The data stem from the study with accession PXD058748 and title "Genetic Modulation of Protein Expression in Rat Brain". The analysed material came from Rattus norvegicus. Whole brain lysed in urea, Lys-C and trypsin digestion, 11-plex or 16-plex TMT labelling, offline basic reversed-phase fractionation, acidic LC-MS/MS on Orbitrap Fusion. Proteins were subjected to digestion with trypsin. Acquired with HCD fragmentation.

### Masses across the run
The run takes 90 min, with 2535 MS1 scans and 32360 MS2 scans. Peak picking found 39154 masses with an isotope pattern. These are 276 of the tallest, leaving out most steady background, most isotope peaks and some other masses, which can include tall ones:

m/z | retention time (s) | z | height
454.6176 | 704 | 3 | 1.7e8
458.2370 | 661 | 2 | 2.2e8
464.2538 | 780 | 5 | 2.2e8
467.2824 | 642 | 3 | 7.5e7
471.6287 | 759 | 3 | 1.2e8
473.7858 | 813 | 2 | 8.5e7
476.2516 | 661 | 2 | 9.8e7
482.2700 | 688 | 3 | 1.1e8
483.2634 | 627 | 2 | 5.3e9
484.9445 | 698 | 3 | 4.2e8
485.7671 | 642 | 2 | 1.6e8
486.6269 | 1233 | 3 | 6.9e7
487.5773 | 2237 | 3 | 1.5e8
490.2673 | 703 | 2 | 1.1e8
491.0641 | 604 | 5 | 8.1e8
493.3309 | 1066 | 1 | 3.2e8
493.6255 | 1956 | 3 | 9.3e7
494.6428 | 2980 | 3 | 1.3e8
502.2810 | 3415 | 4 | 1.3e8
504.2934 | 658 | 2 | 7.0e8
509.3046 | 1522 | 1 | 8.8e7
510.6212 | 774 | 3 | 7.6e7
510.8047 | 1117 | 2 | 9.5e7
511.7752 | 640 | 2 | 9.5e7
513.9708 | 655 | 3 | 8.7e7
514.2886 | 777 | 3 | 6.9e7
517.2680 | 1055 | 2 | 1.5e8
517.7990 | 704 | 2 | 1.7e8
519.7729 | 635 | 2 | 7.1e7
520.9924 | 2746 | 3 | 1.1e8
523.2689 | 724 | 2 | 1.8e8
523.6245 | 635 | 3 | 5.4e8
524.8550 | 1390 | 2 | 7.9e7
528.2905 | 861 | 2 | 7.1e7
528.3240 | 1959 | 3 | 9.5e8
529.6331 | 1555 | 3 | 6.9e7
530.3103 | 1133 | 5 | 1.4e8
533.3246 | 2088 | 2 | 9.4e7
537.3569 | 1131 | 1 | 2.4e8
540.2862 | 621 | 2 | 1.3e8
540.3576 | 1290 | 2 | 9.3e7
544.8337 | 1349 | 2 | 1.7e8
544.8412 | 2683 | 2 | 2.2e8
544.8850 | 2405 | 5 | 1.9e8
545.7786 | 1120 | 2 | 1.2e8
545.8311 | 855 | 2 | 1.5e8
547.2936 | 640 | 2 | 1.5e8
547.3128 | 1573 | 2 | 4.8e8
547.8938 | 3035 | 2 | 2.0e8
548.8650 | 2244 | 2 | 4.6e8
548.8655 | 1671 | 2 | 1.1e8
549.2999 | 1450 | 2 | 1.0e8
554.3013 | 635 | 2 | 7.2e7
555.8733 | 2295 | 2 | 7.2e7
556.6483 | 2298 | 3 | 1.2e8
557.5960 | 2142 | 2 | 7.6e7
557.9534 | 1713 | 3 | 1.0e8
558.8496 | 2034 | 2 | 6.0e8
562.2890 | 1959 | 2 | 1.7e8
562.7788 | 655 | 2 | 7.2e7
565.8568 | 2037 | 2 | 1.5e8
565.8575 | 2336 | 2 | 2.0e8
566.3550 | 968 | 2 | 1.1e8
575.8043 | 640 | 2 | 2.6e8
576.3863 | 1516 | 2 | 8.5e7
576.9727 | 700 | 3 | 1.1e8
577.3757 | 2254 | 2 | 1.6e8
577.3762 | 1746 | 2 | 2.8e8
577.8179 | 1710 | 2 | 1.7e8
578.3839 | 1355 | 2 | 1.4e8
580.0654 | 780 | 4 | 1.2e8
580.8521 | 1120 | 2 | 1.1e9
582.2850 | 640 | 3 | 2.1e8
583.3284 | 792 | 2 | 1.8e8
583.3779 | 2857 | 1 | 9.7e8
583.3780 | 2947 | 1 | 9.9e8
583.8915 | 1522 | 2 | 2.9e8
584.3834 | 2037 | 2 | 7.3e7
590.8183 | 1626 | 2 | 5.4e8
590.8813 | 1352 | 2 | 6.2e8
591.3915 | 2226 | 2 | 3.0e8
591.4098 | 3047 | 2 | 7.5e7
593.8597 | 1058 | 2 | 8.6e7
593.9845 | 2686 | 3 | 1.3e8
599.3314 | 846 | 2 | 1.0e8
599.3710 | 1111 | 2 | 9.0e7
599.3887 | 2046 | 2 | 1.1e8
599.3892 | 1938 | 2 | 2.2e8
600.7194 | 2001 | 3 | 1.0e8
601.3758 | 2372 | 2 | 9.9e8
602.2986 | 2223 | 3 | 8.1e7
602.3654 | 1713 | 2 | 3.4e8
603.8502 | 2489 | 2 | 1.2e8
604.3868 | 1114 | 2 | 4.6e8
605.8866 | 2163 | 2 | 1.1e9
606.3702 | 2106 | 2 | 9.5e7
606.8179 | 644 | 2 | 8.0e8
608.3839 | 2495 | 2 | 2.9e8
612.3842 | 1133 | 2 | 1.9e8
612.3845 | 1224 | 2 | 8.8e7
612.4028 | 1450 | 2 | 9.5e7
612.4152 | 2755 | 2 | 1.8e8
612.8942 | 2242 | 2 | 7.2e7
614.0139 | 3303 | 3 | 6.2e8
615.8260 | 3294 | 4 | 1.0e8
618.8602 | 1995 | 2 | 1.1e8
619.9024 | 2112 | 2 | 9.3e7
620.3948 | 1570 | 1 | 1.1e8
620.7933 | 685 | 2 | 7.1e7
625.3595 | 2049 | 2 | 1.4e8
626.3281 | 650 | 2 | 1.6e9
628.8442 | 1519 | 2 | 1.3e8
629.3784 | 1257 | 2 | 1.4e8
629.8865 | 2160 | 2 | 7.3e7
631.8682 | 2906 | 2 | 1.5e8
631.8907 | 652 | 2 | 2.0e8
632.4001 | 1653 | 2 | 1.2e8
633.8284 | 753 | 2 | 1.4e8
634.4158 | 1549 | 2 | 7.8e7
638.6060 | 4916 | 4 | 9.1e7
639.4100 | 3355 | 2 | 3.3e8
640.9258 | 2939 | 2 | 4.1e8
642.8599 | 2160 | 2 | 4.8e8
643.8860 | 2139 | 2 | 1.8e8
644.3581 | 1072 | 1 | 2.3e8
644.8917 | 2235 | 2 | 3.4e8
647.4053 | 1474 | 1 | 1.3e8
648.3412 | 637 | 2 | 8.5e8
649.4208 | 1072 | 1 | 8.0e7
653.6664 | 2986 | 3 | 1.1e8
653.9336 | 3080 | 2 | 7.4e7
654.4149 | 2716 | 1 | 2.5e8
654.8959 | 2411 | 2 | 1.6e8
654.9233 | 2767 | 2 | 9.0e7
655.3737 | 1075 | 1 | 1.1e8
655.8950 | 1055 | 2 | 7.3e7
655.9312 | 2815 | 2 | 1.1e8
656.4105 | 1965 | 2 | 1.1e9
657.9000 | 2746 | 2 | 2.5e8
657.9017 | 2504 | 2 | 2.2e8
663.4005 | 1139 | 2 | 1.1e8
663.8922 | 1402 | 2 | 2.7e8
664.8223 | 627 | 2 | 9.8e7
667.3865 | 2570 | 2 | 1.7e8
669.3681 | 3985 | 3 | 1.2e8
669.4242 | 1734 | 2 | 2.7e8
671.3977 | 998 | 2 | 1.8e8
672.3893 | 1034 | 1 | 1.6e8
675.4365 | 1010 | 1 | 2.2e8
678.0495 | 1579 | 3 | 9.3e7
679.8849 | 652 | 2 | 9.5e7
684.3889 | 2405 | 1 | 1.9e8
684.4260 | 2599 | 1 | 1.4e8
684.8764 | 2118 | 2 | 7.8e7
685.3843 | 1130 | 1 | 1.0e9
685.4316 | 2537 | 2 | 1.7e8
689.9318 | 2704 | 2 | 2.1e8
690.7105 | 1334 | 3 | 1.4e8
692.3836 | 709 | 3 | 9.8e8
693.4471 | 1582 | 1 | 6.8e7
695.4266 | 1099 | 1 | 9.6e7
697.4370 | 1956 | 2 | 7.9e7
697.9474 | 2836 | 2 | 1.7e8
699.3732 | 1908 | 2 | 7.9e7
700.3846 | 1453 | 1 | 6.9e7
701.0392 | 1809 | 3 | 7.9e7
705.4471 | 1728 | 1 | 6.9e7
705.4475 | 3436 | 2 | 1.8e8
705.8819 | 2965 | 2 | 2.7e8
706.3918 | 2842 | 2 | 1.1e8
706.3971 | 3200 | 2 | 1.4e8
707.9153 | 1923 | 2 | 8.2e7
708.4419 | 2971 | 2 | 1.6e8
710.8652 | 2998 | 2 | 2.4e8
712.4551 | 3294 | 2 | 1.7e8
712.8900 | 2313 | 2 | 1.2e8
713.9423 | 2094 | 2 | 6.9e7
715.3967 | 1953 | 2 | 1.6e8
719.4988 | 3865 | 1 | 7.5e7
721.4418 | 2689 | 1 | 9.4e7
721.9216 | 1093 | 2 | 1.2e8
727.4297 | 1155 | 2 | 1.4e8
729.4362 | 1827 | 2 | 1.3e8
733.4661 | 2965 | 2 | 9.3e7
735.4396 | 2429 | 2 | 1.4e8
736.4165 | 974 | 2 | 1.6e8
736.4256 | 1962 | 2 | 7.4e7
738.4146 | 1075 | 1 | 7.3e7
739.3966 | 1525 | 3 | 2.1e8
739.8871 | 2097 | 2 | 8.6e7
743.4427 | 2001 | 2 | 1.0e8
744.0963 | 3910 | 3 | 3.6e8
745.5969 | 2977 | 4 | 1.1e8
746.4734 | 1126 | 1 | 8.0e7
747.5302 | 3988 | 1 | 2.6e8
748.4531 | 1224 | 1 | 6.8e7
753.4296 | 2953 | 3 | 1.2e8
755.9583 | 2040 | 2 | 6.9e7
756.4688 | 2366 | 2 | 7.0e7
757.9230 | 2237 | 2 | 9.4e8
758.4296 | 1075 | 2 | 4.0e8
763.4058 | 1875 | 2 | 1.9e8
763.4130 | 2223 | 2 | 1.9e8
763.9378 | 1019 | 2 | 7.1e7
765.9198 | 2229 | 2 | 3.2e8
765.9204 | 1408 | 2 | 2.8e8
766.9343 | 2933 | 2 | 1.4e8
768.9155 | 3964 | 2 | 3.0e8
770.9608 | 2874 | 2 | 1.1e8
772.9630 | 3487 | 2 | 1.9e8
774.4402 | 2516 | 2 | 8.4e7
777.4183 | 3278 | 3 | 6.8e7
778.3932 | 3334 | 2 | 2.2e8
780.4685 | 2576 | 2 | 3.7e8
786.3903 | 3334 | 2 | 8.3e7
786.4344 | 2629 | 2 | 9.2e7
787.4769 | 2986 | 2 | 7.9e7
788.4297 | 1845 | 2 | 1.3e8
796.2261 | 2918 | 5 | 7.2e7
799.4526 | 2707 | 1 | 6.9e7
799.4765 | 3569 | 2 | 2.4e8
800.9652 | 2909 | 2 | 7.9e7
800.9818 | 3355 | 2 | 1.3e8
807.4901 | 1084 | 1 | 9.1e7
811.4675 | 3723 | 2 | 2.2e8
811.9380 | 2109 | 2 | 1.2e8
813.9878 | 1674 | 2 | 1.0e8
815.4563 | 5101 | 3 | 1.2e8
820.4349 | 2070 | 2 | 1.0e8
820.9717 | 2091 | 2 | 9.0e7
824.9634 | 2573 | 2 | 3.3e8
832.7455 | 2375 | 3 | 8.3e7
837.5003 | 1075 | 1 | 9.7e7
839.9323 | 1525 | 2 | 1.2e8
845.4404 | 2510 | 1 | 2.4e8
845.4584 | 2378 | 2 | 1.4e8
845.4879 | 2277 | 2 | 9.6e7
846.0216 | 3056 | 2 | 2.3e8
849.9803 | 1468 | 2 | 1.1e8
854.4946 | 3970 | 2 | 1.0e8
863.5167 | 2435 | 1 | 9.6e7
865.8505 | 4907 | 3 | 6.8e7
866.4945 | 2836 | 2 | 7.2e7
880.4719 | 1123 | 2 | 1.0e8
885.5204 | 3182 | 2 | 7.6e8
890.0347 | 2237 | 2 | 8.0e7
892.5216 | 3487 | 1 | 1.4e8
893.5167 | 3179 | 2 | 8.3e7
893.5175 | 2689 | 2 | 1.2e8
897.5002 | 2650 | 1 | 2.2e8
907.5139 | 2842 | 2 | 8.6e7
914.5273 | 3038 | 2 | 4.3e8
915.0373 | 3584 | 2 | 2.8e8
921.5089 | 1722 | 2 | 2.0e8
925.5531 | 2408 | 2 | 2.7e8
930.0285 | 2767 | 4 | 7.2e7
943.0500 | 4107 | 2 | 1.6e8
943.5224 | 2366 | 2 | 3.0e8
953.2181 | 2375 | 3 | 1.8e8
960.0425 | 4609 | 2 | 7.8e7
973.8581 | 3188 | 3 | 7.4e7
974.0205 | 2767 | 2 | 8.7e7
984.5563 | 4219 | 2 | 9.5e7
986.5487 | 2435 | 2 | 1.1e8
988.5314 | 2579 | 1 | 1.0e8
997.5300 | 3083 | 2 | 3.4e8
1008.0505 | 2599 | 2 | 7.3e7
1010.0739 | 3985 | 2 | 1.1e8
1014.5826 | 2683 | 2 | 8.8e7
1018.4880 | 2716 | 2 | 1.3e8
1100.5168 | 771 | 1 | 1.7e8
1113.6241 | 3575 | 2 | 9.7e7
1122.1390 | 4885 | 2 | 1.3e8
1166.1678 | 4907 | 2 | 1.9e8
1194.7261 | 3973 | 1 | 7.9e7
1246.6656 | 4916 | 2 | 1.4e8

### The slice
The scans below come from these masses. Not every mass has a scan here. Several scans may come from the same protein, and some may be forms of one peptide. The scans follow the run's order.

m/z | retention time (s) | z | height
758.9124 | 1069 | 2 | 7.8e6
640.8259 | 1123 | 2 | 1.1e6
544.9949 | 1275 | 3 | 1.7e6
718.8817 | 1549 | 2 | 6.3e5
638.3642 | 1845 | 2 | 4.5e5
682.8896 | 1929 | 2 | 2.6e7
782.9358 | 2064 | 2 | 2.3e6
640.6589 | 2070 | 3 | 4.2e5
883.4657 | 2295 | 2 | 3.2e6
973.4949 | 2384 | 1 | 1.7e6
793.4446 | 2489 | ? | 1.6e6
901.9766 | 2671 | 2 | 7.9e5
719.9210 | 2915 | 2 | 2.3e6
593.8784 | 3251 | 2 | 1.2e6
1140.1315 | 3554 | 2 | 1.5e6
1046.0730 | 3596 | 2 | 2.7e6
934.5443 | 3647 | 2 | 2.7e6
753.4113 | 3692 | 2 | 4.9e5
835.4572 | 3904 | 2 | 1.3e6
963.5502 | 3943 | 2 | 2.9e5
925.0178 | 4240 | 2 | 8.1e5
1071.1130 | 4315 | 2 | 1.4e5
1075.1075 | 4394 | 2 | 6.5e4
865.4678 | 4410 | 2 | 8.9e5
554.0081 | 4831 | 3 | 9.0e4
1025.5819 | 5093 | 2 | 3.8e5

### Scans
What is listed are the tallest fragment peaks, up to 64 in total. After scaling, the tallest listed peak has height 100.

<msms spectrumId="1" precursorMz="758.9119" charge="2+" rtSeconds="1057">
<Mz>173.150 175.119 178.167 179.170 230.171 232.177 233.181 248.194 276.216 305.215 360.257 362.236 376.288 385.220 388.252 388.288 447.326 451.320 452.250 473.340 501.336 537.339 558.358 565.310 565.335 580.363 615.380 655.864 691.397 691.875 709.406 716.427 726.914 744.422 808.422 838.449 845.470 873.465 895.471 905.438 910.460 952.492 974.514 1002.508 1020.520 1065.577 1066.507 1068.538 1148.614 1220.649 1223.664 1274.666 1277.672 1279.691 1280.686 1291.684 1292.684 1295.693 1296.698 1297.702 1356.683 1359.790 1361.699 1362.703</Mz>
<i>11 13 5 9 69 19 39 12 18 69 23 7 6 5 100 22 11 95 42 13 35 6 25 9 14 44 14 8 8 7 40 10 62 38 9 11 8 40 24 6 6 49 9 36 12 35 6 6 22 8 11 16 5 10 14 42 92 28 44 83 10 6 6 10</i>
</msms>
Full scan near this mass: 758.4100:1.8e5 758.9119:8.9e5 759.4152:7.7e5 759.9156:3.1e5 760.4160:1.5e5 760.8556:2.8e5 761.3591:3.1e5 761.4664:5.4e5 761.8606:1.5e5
Proposed sequence: [+304.2071]-M[+15.9949]LGGEEEK[+304.2071] (prob. 99%)
Matched peaks:
305.215,intact tag
451.320,y1
452.250,b1
501.336,b2-64
537.339,a2
558.358,b3-64
565.335,b2
580.363,y2
615.380,b4-64
691.397,y3-18
709.406,y3
726.914,precursor-64^2+
744.422,b5-64
808.422,b5
838.449,y4
873.465,b6-64
895.471,y5
952.492,y6
1002.508,b7-64
1065.577,y7
1066.507,b7

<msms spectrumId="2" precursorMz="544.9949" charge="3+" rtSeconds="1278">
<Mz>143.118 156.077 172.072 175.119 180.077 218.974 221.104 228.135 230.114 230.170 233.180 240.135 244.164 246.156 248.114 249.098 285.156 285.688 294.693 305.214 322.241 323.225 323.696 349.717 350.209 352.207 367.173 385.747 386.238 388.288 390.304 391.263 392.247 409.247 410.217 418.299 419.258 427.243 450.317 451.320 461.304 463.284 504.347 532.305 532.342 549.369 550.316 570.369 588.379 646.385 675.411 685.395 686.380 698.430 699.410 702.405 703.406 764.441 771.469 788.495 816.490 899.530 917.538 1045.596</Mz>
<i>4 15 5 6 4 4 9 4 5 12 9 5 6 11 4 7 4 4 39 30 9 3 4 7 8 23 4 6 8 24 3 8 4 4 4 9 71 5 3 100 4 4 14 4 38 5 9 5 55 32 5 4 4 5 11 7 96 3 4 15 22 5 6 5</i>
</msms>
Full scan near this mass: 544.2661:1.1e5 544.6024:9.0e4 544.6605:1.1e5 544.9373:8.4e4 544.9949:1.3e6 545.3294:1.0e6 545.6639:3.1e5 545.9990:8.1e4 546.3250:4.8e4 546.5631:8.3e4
Proposed sequence: [+304.2071]-NINGITQHK[+304.2071] (prob. 99%)
Matched peaks:
172.072,int NG
228.135,int IN
230.114,int TQ
285.156,int ING
294.693,y2^2+
305.214,intact tag
350.209,y3-17^2+
367.173,int TQH
391.263,a1
409.247,y4^2+
419.258,b1
451.320,y1
504.347,a2
532.342,b2
570.369,y2-18
588.379,y2
646.385,b3
675.411,a4
685.395,b4-18
686.380,b4-17
698.430,y3-18
699.410,y3-17
703.406,b4
788.495,a5
816.490,b5
899.530,b6-18
917.538,b6
1045.596,b7

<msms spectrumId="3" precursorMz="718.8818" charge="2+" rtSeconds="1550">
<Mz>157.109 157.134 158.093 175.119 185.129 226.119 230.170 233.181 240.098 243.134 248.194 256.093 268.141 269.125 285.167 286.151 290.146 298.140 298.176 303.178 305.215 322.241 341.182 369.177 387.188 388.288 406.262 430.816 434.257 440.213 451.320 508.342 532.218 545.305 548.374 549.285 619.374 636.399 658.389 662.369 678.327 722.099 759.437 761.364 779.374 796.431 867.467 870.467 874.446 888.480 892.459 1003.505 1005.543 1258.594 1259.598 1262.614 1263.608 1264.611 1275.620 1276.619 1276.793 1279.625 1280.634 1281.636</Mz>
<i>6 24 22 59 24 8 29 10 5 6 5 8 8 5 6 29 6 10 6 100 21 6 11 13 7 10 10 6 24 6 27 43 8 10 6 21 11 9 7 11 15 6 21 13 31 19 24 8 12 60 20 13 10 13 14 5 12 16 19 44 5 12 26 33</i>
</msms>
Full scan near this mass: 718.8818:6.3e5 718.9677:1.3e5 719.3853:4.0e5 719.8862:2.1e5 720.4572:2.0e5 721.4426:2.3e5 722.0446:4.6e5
Proposed sequence: [+304.2071]-EDETILEQR (prob. 99%)
Matched peaks:
157.109,y1-18
158.093,y1-17
175.119,y1
243.134,int LE
285.167,y2-18
286.151,y2-17
303.178,y2
305.215,intact tag
406.262,a1
434.257,b1
545.305,y4
549.285,b2
658.389,y5
678.327,b3
759.437,y6
761.364,b4-18
779.374,b4
870.467,y7-18
874.446,b5-18
888.480,y7
892.459,b5
1003.505,y8
1005.543,b6

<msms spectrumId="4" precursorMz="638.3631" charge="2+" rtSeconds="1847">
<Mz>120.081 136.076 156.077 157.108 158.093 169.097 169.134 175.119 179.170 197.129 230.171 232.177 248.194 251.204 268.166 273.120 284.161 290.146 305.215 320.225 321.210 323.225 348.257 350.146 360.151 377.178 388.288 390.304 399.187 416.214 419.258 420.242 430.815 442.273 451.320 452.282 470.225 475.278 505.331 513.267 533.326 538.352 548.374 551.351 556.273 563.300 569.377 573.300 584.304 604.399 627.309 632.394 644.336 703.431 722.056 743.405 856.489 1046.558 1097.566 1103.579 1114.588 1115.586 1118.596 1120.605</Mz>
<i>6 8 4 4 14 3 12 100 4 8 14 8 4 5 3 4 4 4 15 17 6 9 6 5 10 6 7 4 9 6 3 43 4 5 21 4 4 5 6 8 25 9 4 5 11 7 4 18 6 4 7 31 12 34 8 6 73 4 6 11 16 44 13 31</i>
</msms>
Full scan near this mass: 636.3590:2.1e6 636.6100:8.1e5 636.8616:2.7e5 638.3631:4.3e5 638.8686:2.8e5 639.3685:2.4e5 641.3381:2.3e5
Proposed sequence: [+304.2071]-DLVAPVSDR (prob. 99%)
Matched peaks:
157.108,y1-18
158.093,y1-17
169.097,int AP
169.134,int PV-28
175.119,y1
197.129,int PV
268.166,int VAP
273.120,y2-17
284.161,int PVS
290.146,y2
305.215,intact tag
360.151,y3-17
377.178,y3
399.187,int PVSD
420.242,b1
505.331,a2
533.326,b2
556.273,y5-17
573.300,y5
604.399,a3
627.309,y6-17
632.394,b3
644.336,y6
703.431,b4
743.405,y7
856.489,y8

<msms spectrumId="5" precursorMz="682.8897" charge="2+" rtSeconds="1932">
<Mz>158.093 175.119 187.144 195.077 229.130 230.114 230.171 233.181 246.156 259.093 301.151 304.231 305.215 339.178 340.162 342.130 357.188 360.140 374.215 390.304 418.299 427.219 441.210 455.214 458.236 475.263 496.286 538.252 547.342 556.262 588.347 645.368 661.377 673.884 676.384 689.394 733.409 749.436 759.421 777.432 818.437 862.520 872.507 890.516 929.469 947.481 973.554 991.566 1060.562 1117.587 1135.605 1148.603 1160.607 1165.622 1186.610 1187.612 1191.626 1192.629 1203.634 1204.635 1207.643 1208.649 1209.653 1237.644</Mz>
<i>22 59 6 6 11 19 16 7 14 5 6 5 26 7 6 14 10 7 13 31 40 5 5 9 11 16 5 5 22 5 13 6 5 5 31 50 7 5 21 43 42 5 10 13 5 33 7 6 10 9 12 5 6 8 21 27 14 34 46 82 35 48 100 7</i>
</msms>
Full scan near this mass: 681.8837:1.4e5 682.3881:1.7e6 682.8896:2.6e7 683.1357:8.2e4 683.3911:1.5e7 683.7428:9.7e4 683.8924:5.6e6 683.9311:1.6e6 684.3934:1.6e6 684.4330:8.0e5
Proposed sequence: [+304.2071]-IEETITQAR (prob. 99%)
Matched peaks:
158.093,y1-17
175.119,y1
229.130,y2-17
230.114,int TQ
246.156,y2
259.093,int EE
301.151,int TQA
305.215,intact tag
342.130,int EET-18
357.188,y3-17
360.140,int EET
374.215,y3
390.304,a1
418.299,b1
458.236,y4-17
475.263,y4
547.342,b2
588.347,y5
673.884,precursor-18^2+
676.384,b3
689.394,y6
749.436,a4
759.421,b4-18
777.432,b4
818.437,y7
862.520,a5
872.507,b5-18
890.516,b5
929.469,y8-18
947.481,y8
973.554,b6-18
991.566,b6

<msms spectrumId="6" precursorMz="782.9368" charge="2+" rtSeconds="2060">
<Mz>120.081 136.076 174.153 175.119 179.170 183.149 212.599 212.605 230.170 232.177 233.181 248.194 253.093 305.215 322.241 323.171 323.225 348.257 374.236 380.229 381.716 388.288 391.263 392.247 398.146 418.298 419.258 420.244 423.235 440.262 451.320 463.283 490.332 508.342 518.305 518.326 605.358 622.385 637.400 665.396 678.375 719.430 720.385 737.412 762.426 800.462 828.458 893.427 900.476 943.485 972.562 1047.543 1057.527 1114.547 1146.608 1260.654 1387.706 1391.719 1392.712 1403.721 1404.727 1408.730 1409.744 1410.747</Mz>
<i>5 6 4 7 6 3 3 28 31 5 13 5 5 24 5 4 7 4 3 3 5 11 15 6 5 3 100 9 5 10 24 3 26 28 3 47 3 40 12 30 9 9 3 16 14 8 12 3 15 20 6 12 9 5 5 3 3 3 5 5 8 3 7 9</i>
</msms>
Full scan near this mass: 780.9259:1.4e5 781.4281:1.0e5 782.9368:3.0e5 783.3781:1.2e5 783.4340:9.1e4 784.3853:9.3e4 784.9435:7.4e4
Proposed sequence: [+304.2071]-NVFYDNGK[+304.2071] (prob. 99%)
Matched peaks:
120.081,imm. F
136.076,imm. Y
305.215,intact tag
391.263,a1
419.258,b1
451.320,y1
490.332,a2
508.342,y2
518.326,b2
605.358,y3-17
622.385,y3
637.400,a3
665.396,b3
720.385,y4-17
737.412,y4
800.462,a4
828.458,b4
900.476,y5
943.485,b5
1047.543,y6
1057.527,b6
1114.547,b7
1146.608,y7

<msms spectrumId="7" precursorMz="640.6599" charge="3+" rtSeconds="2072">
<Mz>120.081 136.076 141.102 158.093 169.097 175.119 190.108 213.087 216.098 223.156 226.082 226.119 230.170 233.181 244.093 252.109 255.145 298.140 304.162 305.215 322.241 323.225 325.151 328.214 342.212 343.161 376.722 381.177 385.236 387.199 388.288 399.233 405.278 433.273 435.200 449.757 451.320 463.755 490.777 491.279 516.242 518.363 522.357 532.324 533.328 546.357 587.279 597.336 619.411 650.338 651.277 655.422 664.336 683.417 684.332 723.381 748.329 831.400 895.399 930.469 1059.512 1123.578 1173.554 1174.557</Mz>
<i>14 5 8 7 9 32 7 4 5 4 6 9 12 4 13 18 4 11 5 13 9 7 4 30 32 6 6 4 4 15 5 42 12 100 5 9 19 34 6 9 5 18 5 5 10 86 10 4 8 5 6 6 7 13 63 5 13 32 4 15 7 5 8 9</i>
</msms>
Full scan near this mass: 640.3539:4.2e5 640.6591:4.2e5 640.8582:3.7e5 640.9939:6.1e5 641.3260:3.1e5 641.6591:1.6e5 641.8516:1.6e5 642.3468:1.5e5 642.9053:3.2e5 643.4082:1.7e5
Proposed sequence: [+304.2071]-QLHNEVFPAEM[+15.9949]ER (prob. 99%)
Matched peaks:
120.081,imm. F
141.102,int PA-28
158.093,y1-17
169.097,int PA
175.119,y1
216.098,int NE-28
226.082,int NE-18
244.093,int NE
252.109,int HN
298.140,int PAE
304.162,y2
305.215,intact tag
325.151,int NEV-18
342.212,b3^2+
343.161,int NEV
387.199,y3-64
399.233,b4^2+
405.278,a1
433.273,b1
463.755,b5^2+
516.242,y4-64
518.363,a2
546.357,b2
587.279,y5-64
651.277,y5
655.422,a3
683.417,b3
684.332,y6-64
748.329,y6
831.400,y7-64
895.399,y7
930.469,y8-64
1059.512,y9-64
1173.554,y10-64
1174.557,y10-64 13C

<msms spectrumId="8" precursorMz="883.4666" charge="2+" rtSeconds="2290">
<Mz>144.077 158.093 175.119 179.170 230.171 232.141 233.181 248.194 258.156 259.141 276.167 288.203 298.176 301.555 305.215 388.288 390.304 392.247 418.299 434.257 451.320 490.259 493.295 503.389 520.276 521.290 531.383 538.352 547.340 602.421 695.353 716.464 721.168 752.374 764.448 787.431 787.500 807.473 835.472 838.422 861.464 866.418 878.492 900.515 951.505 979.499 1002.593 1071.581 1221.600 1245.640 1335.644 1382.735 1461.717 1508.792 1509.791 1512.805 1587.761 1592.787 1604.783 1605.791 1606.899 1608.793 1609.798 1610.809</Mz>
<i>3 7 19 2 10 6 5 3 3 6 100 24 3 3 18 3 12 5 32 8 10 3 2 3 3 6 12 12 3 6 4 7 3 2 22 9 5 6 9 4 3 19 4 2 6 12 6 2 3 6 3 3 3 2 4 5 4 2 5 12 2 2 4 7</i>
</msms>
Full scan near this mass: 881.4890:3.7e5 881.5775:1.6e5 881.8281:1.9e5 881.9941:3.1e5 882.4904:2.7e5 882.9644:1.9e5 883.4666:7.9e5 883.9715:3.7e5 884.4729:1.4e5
Proposed sequence: [+304.2071]-SESSGNLPSIVDTR (prob. 99%)
Matched peaks:
158.093,y1-17
175.119,y1
258.156,y2-18
259.141,y2-17
276.167,y2
298.176,int LPS
305.215,intact tag
392.247,b1
490.259,y4
493.295,a2
521.290,b2
695.353,b4
752.374,b5
787.431,y7
838.422,a6
866.418,b6
900.515,y8
951.505,a7
979.499,b7
1071.581,y10
1245.640,y12

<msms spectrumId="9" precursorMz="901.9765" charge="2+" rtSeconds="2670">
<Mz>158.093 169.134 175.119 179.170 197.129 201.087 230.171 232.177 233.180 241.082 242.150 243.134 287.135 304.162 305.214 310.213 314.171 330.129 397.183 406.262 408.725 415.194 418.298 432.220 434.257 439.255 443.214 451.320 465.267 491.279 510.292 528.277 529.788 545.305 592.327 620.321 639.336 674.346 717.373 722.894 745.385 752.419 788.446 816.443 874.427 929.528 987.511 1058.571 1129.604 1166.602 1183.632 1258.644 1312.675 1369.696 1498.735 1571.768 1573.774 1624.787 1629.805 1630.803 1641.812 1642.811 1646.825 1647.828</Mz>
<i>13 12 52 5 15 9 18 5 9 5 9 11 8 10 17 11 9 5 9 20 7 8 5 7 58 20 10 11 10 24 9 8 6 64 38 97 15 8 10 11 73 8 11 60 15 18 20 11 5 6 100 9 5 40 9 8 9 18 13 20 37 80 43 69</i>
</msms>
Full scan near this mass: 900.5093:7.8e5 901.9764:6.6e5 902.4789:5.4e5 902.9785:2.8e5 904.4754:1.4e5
Proposed sequence: [+304.2071]-EGEPVIEAELQER (prob. 99%)
Matched peaks:
158.093,y1-17
169.134,int PV-28
175.119,y1
197.129,int PV
201.087,int EA
242.150,int LQ
243.134,int IE
287.135,y2-17
304.162,y2
305.214,intact tag
310.213,int PVI
314.171,int IEA
330.129,int EAE
406.262,a1
415.194,y3-17
432.220,y3
434.257,b1
439.255,int EPVI
443.214,int IEAE
491.279,b2
510.292,int PVIEA
528.277,y4-17
545.305,y4
620.321,b3
639.336,int PVIEAE
674.346,y5
717.373,b4
745.385,y6
788.446,a5
816.443,b5
874.427,y7
929.528,b6
987.511,y8
1058.571,b7
1129.604,b8
1166.602,y10-17
1183.632,y10
1258.644,b9
1312.675,y11
1369.696,y12

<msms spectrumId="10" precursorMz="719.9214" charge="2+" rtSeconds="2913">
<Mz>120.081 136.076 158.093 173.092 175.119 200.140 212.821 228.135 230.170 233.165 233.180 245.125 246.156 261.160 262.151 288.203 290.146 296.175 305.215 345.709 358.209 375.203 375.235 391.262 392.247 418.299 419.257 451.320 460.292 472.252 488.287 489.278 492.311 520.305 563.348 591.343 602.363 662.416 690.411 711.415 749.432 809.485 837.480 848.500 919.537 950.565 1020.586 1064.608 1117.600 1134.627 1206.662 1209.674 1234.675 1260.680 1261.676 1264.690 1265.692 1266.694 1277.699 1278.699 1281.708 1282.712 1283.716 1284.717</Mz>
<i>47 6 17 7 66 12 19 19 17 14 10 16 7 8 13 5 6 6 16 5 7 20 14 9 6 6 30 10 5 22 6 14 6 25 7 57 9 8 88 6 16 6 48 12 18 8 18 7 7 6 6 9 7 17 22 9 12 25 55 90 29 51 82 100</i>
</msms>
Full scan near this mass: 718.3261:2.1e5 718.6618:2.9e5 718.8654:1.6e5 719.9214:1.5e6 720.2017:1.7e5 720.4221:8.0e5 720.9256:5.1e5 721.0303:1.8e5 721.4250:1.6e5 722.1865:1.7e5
Proposed sequence: [+304.2071]-NTAVFINISR (prob. 99%)
Matched peaks:
120.081,imm. F
158.093,y1-17
173.092,int TA
175.119,y1
200.140,int IN-28
228.135,int IN
233.165,int FI-28
245.125,y2-17
261.160,int FI
262.151,y2
305.215,intact tag
358.209,y3-17
375.203,int FIN
375.235,y3
391.262,a1
419.257,b1
472.252,y4-17
488.287,int FINI
489.278,y4
492.311,a2
520.305,b2
563.348,a3
591.343,b3
602.363,y5
662.416,a4
690.411,b4
711.415,precursor-17^2+
749.432,y6
809.485,a5
837.480,b5
848.500,y7
919.537,y8
950.565,b6
1020.586,y9
1064.608,b7

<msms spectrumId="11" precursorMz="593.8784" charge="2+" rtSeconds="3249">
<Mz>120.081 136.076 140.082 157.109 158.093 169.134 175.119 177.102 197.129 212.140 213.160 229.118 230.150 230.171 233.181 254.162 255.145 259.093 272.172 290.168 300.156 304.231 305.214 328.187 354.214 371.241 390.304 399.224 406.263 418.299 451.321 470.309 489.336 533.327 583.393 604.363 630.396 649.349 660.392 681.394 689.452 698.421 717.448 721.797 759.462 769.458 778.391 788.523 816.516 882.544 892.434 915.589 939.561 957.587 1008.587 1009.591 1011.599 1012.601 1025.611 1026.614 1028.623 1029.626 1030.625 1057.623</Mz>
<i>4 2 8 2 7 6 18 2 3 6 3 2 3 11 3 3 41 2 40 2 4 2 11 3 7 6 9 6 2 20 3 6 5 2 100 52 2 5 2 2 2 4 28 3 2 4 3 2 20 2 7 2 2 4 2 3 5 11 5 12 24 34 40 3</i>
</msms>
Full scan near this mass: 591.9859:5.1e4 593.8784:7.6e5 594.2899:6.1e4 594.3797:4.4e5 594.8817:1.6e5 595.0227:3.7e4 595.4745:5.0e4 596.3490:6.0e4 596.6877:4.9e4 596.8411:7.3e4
Proposed sequence: [+304.2071]-LADIVVPR (prob. 99%)
Matched peaks:
157.109,y1-18
158.093,y1-17
169.134,int VP-28
175.119,y1
197.129,int VP
213.160,int IV
229.118,int DI
254.162,y2-18
255.145,y2-17
272.172,y2
300.156,int ADI
305.214,intact tag
328.187,int DIV
354.214,y3-17
371.241,y3
390.304,a1
399.224,int ADIV
418.299,b1
470.309,y4
489.336,b2
583.393,y5
604.363,b3
681.394,y6-17
689.452,a4
698.421,y6
717.448,b4
769.458,y7
788.523,a5
816.516,b5
915.589,b6

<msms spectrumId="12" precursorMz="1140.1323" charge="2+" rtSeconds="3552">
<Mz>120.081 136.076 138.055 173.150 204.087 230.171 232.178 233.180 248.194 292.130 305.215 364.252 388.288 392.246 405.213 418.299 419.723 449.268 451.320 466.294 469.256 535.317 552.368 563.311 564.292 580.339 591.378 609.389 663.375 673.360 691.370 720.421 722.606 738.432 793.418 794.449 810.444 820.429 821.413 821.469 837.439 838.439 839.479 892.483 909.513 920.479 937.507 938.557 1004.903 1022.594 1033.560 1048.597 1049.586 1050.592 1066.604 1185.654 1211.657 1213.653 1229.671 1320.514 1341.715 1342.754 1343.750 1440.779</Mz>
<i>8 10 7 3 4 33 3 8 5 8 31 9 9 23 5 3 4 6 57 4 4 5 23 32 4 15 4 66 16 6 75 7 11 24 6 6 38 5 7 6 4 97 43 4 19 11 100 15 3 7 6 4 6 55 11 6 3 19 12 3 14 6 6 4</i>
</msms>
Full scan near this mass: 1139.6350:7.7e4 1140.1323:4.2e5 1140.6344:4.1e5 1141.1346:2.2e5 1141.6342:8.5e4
Proposed sequence: [+304.2071]-SGNQFVLYQVTEGTK[+304.2071] (prob. 99%)
Matched peaks:
120.081,imm. F
136.076,imm. Y
292.130,int YQ
305.215,intact tag
364.252,a1
392.246,b1
405.213,int LYQ
449.268,b2
451.320,y1
535.317,a3
552.368,y2
563.311,b3
591.378,y3-18
609.389,y3
663.375,a4
673.360,b4-18
691.370,b4
720.421,y4-18
738.432,y4
810.444,a5
820.429,b5-18
821.413,b5-17
821.469,y5-18
838.439,b5
839.479,y5
909.513,a6
920.479,b6-17
937.507,b6
938.557,y6
1022.594,a7
1033.560,b7-17
1048.597,y7-18
1049.586,y7-17
1050.592,b7
1066.604,y7
1185.654,a8
1211.657,y8-18
1213.653,b8
1229.671,y8
1341.715,b9
1342.754,y9
1343.750,y9 13C
1440.779,b10

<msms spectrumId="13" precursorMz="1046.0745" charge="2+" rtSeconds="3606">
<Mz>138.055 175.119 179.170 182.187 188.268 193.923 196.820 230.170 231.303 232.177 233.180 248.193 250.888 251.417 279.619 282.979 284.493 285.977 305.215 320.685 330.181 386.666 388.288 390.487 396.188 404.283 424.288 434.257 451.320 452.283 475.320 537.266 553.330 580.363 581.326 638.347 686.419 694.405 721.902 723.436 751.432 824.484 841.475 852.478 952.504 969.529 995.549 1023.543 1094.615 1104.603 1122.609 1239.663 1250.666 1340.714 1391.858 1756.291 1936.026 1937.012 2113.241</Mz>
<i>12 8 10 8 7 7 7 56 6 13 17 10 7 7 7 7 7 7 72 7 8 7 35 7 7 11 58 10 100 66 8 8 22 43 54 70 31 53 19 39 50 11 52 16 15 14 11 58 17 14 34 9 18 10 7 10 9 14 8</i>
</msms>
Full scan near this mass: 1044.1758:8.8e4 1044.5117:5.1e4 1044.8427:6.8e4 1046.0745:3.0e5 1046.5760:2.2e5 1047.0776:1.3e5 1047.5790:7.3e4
Proposed sequence: [+304.2071]-FEGLTGNVQFNEK[+304.2071] (prob. 99%)
Matched peaks:
305.215,intact tag
424.288,a1
451.320,y1
452.283,b1
553.330,a2
580.363,y2
581.326,b2
638.347,b3
694.405,y3
723.436,a4
751.432,b4
824.484,a5
841.475,y4
852.478,b5
952.504,y5-17
969.529,y5
995.549,a7
1023.543,b7
1094.615,a8
1104.603,b8-18
1122.609,b8
1239.663,y8
1250.666,b9
1340.714,y9

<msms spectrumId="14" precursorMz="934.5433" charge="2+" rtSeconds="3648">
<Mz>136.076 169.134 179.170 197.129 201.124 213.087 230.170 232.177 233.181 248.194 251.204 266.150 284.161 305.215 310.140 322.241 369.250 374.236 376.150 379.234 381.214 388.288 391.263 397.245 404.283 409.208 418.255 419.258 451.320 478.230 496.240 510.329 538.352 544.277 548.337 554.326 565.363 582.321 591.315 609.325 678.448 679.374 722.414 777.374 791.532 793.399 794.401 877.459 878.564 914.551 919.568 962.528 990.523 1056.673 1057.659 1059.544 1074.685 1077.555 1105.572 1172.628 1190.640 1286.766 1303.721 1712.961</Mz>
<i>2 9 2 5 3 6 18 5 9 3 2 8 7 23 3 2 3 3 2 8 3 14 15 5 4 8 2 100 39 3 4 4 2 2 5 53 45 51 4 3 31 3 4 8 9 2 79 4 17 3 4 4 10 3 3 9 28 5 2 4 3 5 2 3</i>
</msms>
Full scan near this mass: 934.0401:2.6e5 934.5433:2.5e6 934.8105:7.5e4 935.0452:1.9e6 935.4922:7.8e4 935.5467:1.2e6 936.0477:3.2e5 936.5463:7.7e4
Proposed sequence: [+304.2071]-NYPDPVSIINK[+304.2071] (prob. 99%)
Matched peaks:
136.076,imm. Y
169.134,int PV-28
197.129,int PV
201.124,int SI
213.087,int PD
266.150,int PVS-18
284.161,int PVS
305.215,intact tag
310.140,int PDP
376.150,int YPD
391.263,a1
397.245,int PVSI
409.208,int PDPV
419.258,b1
451.320,y1
496.240,int PDPVS
510.329,int PVSII
548.337,y2-17
554.326,a2
565.363,y2
582.321,b2
609.325,int PDPVSI
678.448,y3
679.374,b3
777.374,b4-17
791.532,y4
794.401,b4
878.564,y5
962.528,a6
990.523,b6
1056.673,y7-18
1057.659,y7-17
1059.544,b7-18
1074.685,y7
1077.555,b7
1172.628,b8-18
1190.640,b8
1286.766,y9
1303.721,b9

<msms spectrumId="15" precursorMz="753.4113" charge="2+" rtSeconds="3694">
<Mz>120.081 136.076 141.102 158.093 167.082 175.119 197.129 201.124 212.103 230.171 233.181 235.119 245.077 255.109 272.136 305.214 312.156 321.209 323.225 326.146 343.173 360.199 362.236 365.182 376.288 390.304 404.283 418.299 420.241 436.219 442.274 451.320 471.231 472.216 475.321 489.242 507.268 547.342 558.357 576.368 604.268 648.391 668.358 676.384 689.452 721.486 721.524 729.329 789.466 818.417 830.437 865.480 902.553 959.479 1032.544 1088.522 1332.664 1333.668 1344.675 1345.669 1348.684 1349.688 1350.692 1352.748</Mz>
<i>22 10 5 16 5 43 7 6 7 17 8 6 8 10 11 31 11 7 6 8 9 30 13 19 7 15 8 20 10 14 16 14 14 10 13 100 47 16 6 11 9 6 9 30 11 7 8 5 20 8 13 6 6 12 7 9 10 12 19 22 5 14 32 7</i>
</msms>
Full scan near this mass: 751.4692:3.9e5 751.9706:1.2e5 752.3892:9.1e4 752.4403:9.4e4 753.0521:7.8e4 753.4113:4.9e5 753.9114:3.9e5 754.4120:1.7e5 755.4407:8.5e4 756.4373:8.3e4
Proposed sequence: [+304.2071]-LEEILDEANR (prob. 99%)
Matched peaks:
158.093,y1-17
175.119,y1
245.077,int DE
272.136,y2-17
305.214,intact tag
343.173,y3-17
360.199,y3
390.304,a1
418.299,b1
471.231,y4-18
472.216,y4-17
489.242,y4
547.342,b2
604.268,y5
648.391,a3
676.384,b3
789.466,b4
830.437,y7
902.553,b5
959.479,y8
1088.522,y9

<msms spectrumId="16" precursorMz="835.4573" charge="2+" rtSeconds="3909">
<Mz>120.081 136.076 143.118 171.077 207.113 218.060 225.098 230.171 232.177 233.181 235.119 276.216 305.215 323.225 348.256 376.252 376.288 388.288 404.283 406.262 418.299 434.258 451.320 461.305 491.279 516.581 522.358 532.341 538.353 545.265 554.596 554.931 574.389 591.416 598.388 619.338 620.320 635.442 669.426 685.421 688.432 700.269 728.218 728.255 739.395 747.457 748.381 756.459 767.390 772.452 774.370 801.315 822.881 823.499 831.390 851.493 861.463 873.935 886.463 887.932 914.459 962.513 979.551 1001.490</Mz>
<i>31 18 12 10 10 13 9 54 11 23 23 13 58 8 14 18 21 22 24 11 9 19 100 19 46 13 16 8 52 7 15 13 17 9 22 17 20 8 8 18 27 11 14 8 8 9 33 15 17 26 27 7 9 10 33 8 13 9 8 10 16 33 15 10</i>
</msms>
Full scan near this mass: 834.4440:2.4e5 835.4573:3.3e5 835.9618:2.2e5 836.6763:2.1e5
Proposed sequence: [+304.2071]-EGEFFSAFK[+304.2071] (prob. 99%)
Matched peaks:
120.081,imm. F
305.215,intact tag
406.262,a1
434.258,b1
451.320,y1
491.279,b2
598.388,y2
620.320,b3
669.426,y3
739.395,a4
756.459,y4
767.390,b4
886.463,a5
914.459,b5
1001.490,b6

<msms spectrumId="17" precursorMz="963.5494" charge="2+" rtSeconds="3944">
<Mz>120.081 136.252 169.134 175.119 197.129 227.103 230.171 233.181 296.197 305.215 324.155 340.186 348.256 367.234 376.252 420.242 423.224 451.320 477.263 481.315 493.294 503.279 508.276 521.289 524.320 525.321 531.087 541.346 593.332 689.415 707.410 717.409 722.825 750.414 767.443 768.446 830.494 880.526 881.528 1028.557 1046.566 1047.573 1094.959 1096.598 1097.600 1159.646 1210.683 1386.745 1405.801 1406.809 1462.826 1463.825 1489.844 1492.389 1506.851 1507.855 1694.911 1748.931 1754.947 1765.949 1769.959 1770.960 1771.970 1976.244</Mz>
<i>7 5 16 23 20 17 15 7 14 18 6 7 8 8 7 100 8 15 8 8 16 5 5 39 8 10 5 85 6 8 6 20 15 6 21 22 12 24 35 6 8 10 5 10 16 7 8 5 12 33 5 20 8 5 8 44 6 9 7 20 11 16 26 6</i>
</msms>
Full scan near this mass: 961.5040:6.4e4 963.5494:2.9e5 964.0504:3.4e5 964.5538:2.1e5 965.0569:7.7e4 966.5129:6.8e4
Proposed sequence: [+304.2071]-DTPVLSELPEPVVAR (prob. 99%)
Matched peaks:
169.134,int PV-28
175.119,y1
197.129,int PV
227.103,int PE
296.197,int PVV
305.215,intact tag
324.155,int PEP
340.186,int ELP
367.234,int PVVA
420.242,b1
423.224,int PEPV
493.294,a2
503.279,b2-18
521.289,b2
524.320,y5-17
541.346,y5
593.332,int PEPVVA
689.415,a4
717.409,b4
750.414,y7-17
767.443,y7
830.494,b5
880.526,y8
1028.557,b7-18
1046.566,b7
1047.573,b7 13C
1096.598,y10
1159.646,b8
1405.801,y13
1506.851,y14

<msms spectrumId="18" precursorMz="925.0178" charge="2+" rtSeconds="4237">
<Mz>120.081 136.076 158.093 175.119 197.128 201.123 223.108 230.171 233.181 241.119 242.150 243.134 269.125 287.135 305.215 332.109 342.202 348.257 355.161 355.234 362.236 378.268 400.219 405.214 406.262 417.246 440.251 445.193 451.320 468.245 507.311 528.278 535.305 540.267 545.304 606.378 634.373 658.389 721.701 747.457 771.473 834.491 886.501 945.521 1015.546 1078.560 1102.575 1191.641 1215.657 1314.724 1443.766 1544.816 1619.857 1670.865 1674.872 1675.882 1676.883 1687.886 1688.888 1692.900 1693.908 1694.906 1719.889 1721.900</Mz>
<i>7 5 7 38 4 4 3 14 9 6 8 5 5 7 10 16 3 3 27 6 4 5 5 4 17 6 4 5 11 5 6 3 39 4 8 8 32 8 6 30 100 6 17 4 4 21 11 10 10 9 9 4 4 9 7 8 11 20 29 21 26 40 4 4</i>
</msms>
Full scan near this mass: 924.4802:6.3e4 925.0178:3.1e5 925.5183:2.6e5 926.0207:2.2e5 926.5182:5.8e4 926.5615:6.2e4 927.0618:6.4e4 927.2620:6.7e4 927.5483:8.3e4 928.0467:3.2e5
Proposed sequence: [+304.2071]-TEVLSEDLLQIER (prob. 99%)
Matched peaks:
158.093,y1-17
175.119,y1
201.123,int LS
242.150,int LQ
243.134,int IE
287.135,y2-17
305.215,intact tag
332.109,int SED
342.202,int EVL
355.234,int LLQ
378.268,a1
400.219,y3-17
406.262,b1
417.246,y3
445.193,int LSED
507.311,a2
528.278,y4-17
535.305,b2
545.304,y4
606.378,a3
634.373,b3
658.389,y5
747.457,b4
771.473,y6
834.491,b5
886.501,y7
945.521,b6-18
1015.546,y8
1078.560,b7
1102.575,y9
1191.641,b8
1215.657,y10
1314.724,y11
1443.766,y12

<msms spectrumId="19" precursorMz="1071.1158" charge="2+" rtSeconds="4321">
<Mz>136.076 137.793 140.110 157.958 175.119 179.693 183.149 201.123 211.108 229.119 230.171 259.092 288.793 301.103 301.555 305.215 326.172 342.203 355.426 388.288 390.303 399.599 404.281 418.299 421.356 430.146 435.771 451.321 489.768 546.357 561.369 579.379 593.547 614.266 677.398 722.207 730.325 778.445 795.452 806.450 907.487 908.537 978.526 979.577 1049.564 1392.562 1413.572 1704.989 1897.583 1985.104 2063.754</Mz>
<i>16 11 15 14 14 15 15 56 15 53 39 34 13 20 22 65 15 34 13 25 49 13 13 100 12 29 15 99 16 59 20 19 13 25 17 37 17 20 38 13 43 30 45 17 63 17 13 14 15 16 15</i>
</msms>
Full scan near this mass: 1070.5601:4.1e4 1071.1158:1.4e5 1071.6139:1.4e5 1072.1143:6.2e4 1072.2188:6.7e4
Proposed sequence: [+304.2071]-LQMTEAALALSEQK[+304.2071] (prob. 99%)
Matched peaks:
201.123,int LS
305.215,intact tag
390.303,a1
418.299,b1
451.321,y1
546.357,b2
561.369,y2-18
579.379,y2
677.398,b3
778.445,b4
795.452,y4
907.487,b5
908.537,y5
978.526,b6
979.577,y6
1049.564,b7

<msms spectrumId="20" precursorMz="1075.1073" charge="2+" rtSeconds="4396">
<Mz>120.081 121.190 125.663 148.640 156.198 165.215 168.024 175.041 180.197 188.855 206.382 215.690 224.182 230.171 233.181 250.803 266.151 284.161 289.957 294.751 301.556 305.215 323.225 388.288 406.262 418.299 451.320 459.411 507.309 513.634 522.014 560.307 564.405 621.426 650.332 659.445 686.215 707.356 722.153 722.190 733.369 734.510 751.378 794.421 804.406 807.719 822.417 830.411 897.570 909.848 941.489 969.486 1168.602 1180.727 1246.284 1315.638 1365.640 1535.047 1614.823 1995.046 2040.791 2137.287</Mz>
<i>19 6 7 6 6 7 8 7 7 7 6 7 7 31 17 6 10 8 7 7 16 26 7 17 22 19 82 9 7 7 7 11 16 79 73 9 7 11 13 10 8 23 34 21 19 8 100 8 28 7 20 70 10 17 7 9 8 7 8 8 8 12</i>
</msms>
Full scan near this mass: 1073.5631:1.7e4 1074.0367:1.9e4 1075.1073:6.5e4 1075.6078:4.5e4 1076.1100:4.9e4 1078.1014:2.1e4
Proposed sequence: [+304.2071]-TEDTAFPSVYIGLK[+304.2071] (prob. 99%)
Matched peaks:
120.081,imm. F
266.151,int PSV-18
284.161,int PSV
305.215,intact tag
406.262,b1
451.320,y1
507.309,a2
560.307,int PSVYI
564.405,y2
621.426,y3
650.332,b3
733.369,b4-18
734.510,y4
751.378,b4
794.421,a5
804.406,b5-18
822.417,b5
897.570,y5
941.489,a6
969.486,b6
1180.727,y8

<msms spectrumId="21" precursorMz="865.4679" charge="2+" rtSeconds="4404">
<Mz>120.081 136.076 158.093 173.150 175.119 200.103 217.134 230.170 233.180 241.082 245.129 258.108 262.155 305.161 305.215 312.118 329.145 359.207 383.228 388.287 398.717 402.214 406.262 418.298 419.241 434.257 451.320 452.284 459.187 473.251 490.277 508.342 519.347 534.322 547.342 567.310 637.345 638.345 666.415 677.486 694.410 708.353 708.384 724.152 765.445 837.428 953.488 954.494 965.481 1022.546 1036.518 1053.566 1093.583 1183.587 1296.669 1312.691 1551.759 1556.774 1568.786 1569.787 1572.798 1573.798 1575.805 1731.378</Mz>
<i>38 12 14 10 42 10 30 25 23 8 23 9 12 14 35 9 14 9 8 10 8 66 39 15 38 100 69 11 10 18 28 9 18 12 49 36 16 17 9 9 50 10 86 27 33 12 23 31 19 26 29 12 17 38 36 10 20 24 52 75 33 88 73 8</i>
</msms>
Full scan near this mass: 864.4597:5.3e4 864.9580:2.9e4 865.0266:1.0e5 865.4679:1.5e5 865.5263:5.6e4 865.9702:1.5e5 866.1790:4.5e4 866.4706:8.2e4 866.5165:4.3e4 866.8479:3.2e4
Proposed sequence: [+304.2071]-EIFAQEAFAPFR (prob. 99%)
Matched peaks:
120.081,imm. F
158.093,y1-17
175.119,y1
200.103,int AQ
217.134,int PF-28
245.129,int PF
258.108,int QE
305.161,y2-17
305.215,intact tag
329.145,int AQE
402.214,y3-17
406.262,a1
419.241,y3
434.257,b1
473.251,y4-17
490.277,y4
519.347,a2
547.342,b2
637.345,y5
666.415,a3
694.410,b3
708.384,y6
765.445,b4
837.428,y7
965.481,y8
1022.546,b6
1036.518,y9
1093.583,b7
1183.587,y10
1296.669,y11

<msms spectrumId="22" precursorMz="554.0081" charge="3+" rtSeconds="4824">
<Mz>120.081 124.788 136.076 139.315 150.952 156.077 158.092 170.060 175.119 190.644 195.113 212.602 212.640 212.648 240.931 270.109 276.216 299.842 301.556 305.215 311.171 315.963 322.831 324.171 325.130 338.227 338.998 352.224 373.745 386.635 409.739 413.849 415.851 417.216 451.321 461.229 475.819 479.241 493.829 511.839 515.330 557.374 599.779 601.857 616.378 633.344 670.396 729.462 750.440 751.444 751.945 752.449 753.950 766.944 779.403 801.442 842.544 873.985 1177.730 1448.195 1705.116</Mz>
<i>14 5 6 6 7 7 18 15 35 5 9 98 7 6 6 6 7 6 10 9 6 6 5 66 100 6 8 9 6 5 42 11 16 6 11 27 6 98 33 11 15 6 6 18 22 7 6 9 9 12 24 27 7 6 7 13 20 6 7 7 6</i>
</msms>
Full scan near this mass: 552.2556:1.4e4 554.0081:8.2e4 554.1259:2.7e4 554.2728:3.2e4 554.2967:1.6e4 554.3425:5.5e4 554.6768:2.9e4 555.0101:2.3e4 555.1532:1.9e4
Proposed sequence: [+304.2071]-RLEDILTGLGLR (prob. 99%)
Matched peaks:
158.092,y1-17
175.119,y1
305.215,intact tag
352.224,b3^2+
409.739,b4^2+
515.330,y5
557.374,b2-17
601.857,b8^2+
616.378,y6
729.462,y7
801.442,b4-17
842.544,y8

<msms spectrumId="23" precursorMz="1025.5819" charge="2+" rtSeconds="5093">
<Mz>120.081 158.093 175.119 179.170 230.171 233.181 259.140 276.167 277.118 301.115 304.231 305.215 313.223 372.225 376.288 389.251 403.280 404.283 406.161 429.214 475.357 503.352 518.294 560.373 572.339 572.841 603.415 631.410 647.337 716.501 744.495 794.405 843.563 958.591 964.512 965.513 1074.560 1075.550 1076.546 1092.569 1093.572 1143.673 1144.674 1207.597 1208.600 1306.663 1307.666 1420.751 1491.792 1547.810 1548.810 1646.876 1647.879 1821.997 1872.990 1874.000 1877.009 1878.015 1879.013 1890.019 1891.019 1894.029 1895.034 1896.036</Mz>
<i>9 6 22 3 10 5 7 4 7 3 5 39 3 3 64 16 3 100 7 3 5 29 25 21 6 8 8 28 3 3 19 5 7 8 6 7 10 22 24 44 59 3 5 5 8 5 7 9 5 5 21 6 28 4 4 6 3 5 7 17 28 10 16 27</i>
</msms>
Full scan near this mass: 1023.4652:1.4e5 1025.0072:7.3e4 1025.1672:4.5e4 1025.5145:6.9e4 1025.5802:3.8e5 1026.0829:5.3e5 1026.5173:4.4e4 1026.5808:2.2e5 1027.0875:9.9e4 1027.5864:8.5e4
Proposed sequence: [+304.2071]-VVGALVDQGIFEELTR (prob. 99%)
Matched peaks:
120.081,imm. F
158.093,y1-17
175.119,y1
259.140,y2-17
276.167,y2
277.118,int FE
301.115,int DQG
305.215,intact tag
372.225,y3-17
376.288,a1
389.251,y3
404.283,b1
406.161,int FEE
475.357,a2
503.352,b2
518.294,y4
560.373,b3
603.415,a4
631.410,b4
647.337,y5
716.501,a5
744.495,b5
794.405,y6
843.563,b6
958.591,b7
964.512,y8
1074.560,y9-18
1075.550,y9-17
1076.546,y9-17 13C
1092.569,y9
1093.572,y9 13C
1143.673,b9
1207.597,y10
1306.663,y11
1307.666,y11 13C
1547.810,y14
1646.876,y15

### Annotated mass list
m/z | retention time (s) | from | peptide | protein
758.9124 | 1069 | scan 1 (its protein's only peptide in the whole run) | [+304.2071]-M[+15.9949]LGGEEEK[+304.2071] | Cplx2 (rests on one peptide)
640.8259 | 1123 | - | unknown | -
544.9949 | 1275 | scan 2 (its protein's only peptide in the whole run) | [+304.2071]-NINGITQHK[+304.2071] | Srrt (rests on one peptide)
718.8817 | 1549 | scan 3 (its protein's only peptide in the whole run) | [+304.2071]-EDETILEQR | Zmym3 (rests on one peptide)
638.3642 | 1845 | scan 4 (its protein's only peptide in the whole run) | [+304.2071]-DLVAPVSDR | Inpp4b (rests on one peptide)
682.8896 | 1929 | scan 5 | [+304.2071]-IEETITQAR | Cacna2d1
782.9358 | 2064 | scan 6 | [+304.2071]-NVFYDNGK[+304.2071] | Ksr1
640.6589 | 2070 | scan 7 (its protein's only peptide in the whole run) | [+304.2071]-QLHNEVFPAEM[+15.9949]ER | KIAA1549 homolog (D3Z9D0) (rests on one peptide)
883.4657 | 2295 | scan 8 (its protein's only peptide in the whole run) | [+304.2071]-SESSGNLPSIVDTR | Akap1 (rests on one peptide)
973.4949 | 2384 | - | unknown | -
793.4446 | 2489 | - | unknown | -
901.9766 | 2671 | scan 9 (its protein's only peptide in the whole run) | [+304.2071]-EGEPVIEAELQER | Fgd4 (rests on one peptide)
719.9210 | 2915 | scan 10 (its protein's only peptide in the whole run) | [+304.2071]-NTAVFINISR | Grhpr (rests on one peptide)
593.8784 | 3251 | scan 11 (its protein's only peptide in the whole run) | [+304.2071]-LADIVVPR | Uckl1 (rests on one peptide)
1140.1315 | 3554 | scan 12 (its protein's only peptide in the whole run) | [+304.2071]-SGNQFVLYQVTEGTK[+304.2071] | Kng1 (rests on one peptide)
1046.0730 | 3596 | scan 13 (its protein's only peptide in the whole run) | [+304.2071]-FEGLTGNVQFNEK[+304.2071] | Gria1 (rests on one peptide)
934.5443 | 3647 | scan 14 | [+304.2071]-NYPDPVSIINK[+304.2071] | Iars1
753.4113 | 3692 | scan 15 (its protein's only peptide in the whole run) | [+304.2071]-LEEILDEANR | Psrc1 (rests on one peptide)
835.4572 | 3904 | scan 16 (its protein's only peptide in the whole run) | [+304.2071]-EGEFFSAFK[+304.2071] | Xdh (rests on one peptide)
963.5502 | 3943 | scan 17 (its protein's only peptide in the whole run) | [+304.2071]-DTPVLSELPEPVVAR | Aebp1 (rests on one peptide)
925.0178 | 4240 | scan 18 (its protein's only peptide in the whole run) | [+304.2071]-TEVLSEDLLQIER | Arhgap17 (rests on one peptide)
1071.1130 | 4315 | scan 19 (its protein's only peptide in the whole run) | [+304.2071]-LQMTEAALALSEQK[+304.2071] | Lrrc45 (rests on one peptide)
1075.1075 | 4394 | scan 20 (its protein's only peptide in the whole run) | [+304.2071]-TEDTAFPSVYIGLK[+304.2071] | Tripartite motif protein 16 (Predicted) (A6HFC4) (rests on one peptide)
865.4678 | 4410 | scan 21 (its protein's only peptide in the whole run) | [+304.2071]-EIFAQEAFAPFR | Chdh (rests on one peptide)
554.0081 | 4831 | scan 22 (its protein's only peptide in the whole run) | [+304.2071]-RLEDILTGLGLR | Hdhd3 (rests on one peptide)
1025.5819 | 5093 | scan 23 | [+304.2071]-VVGALVDQGIFEELTR | Tbc1d9b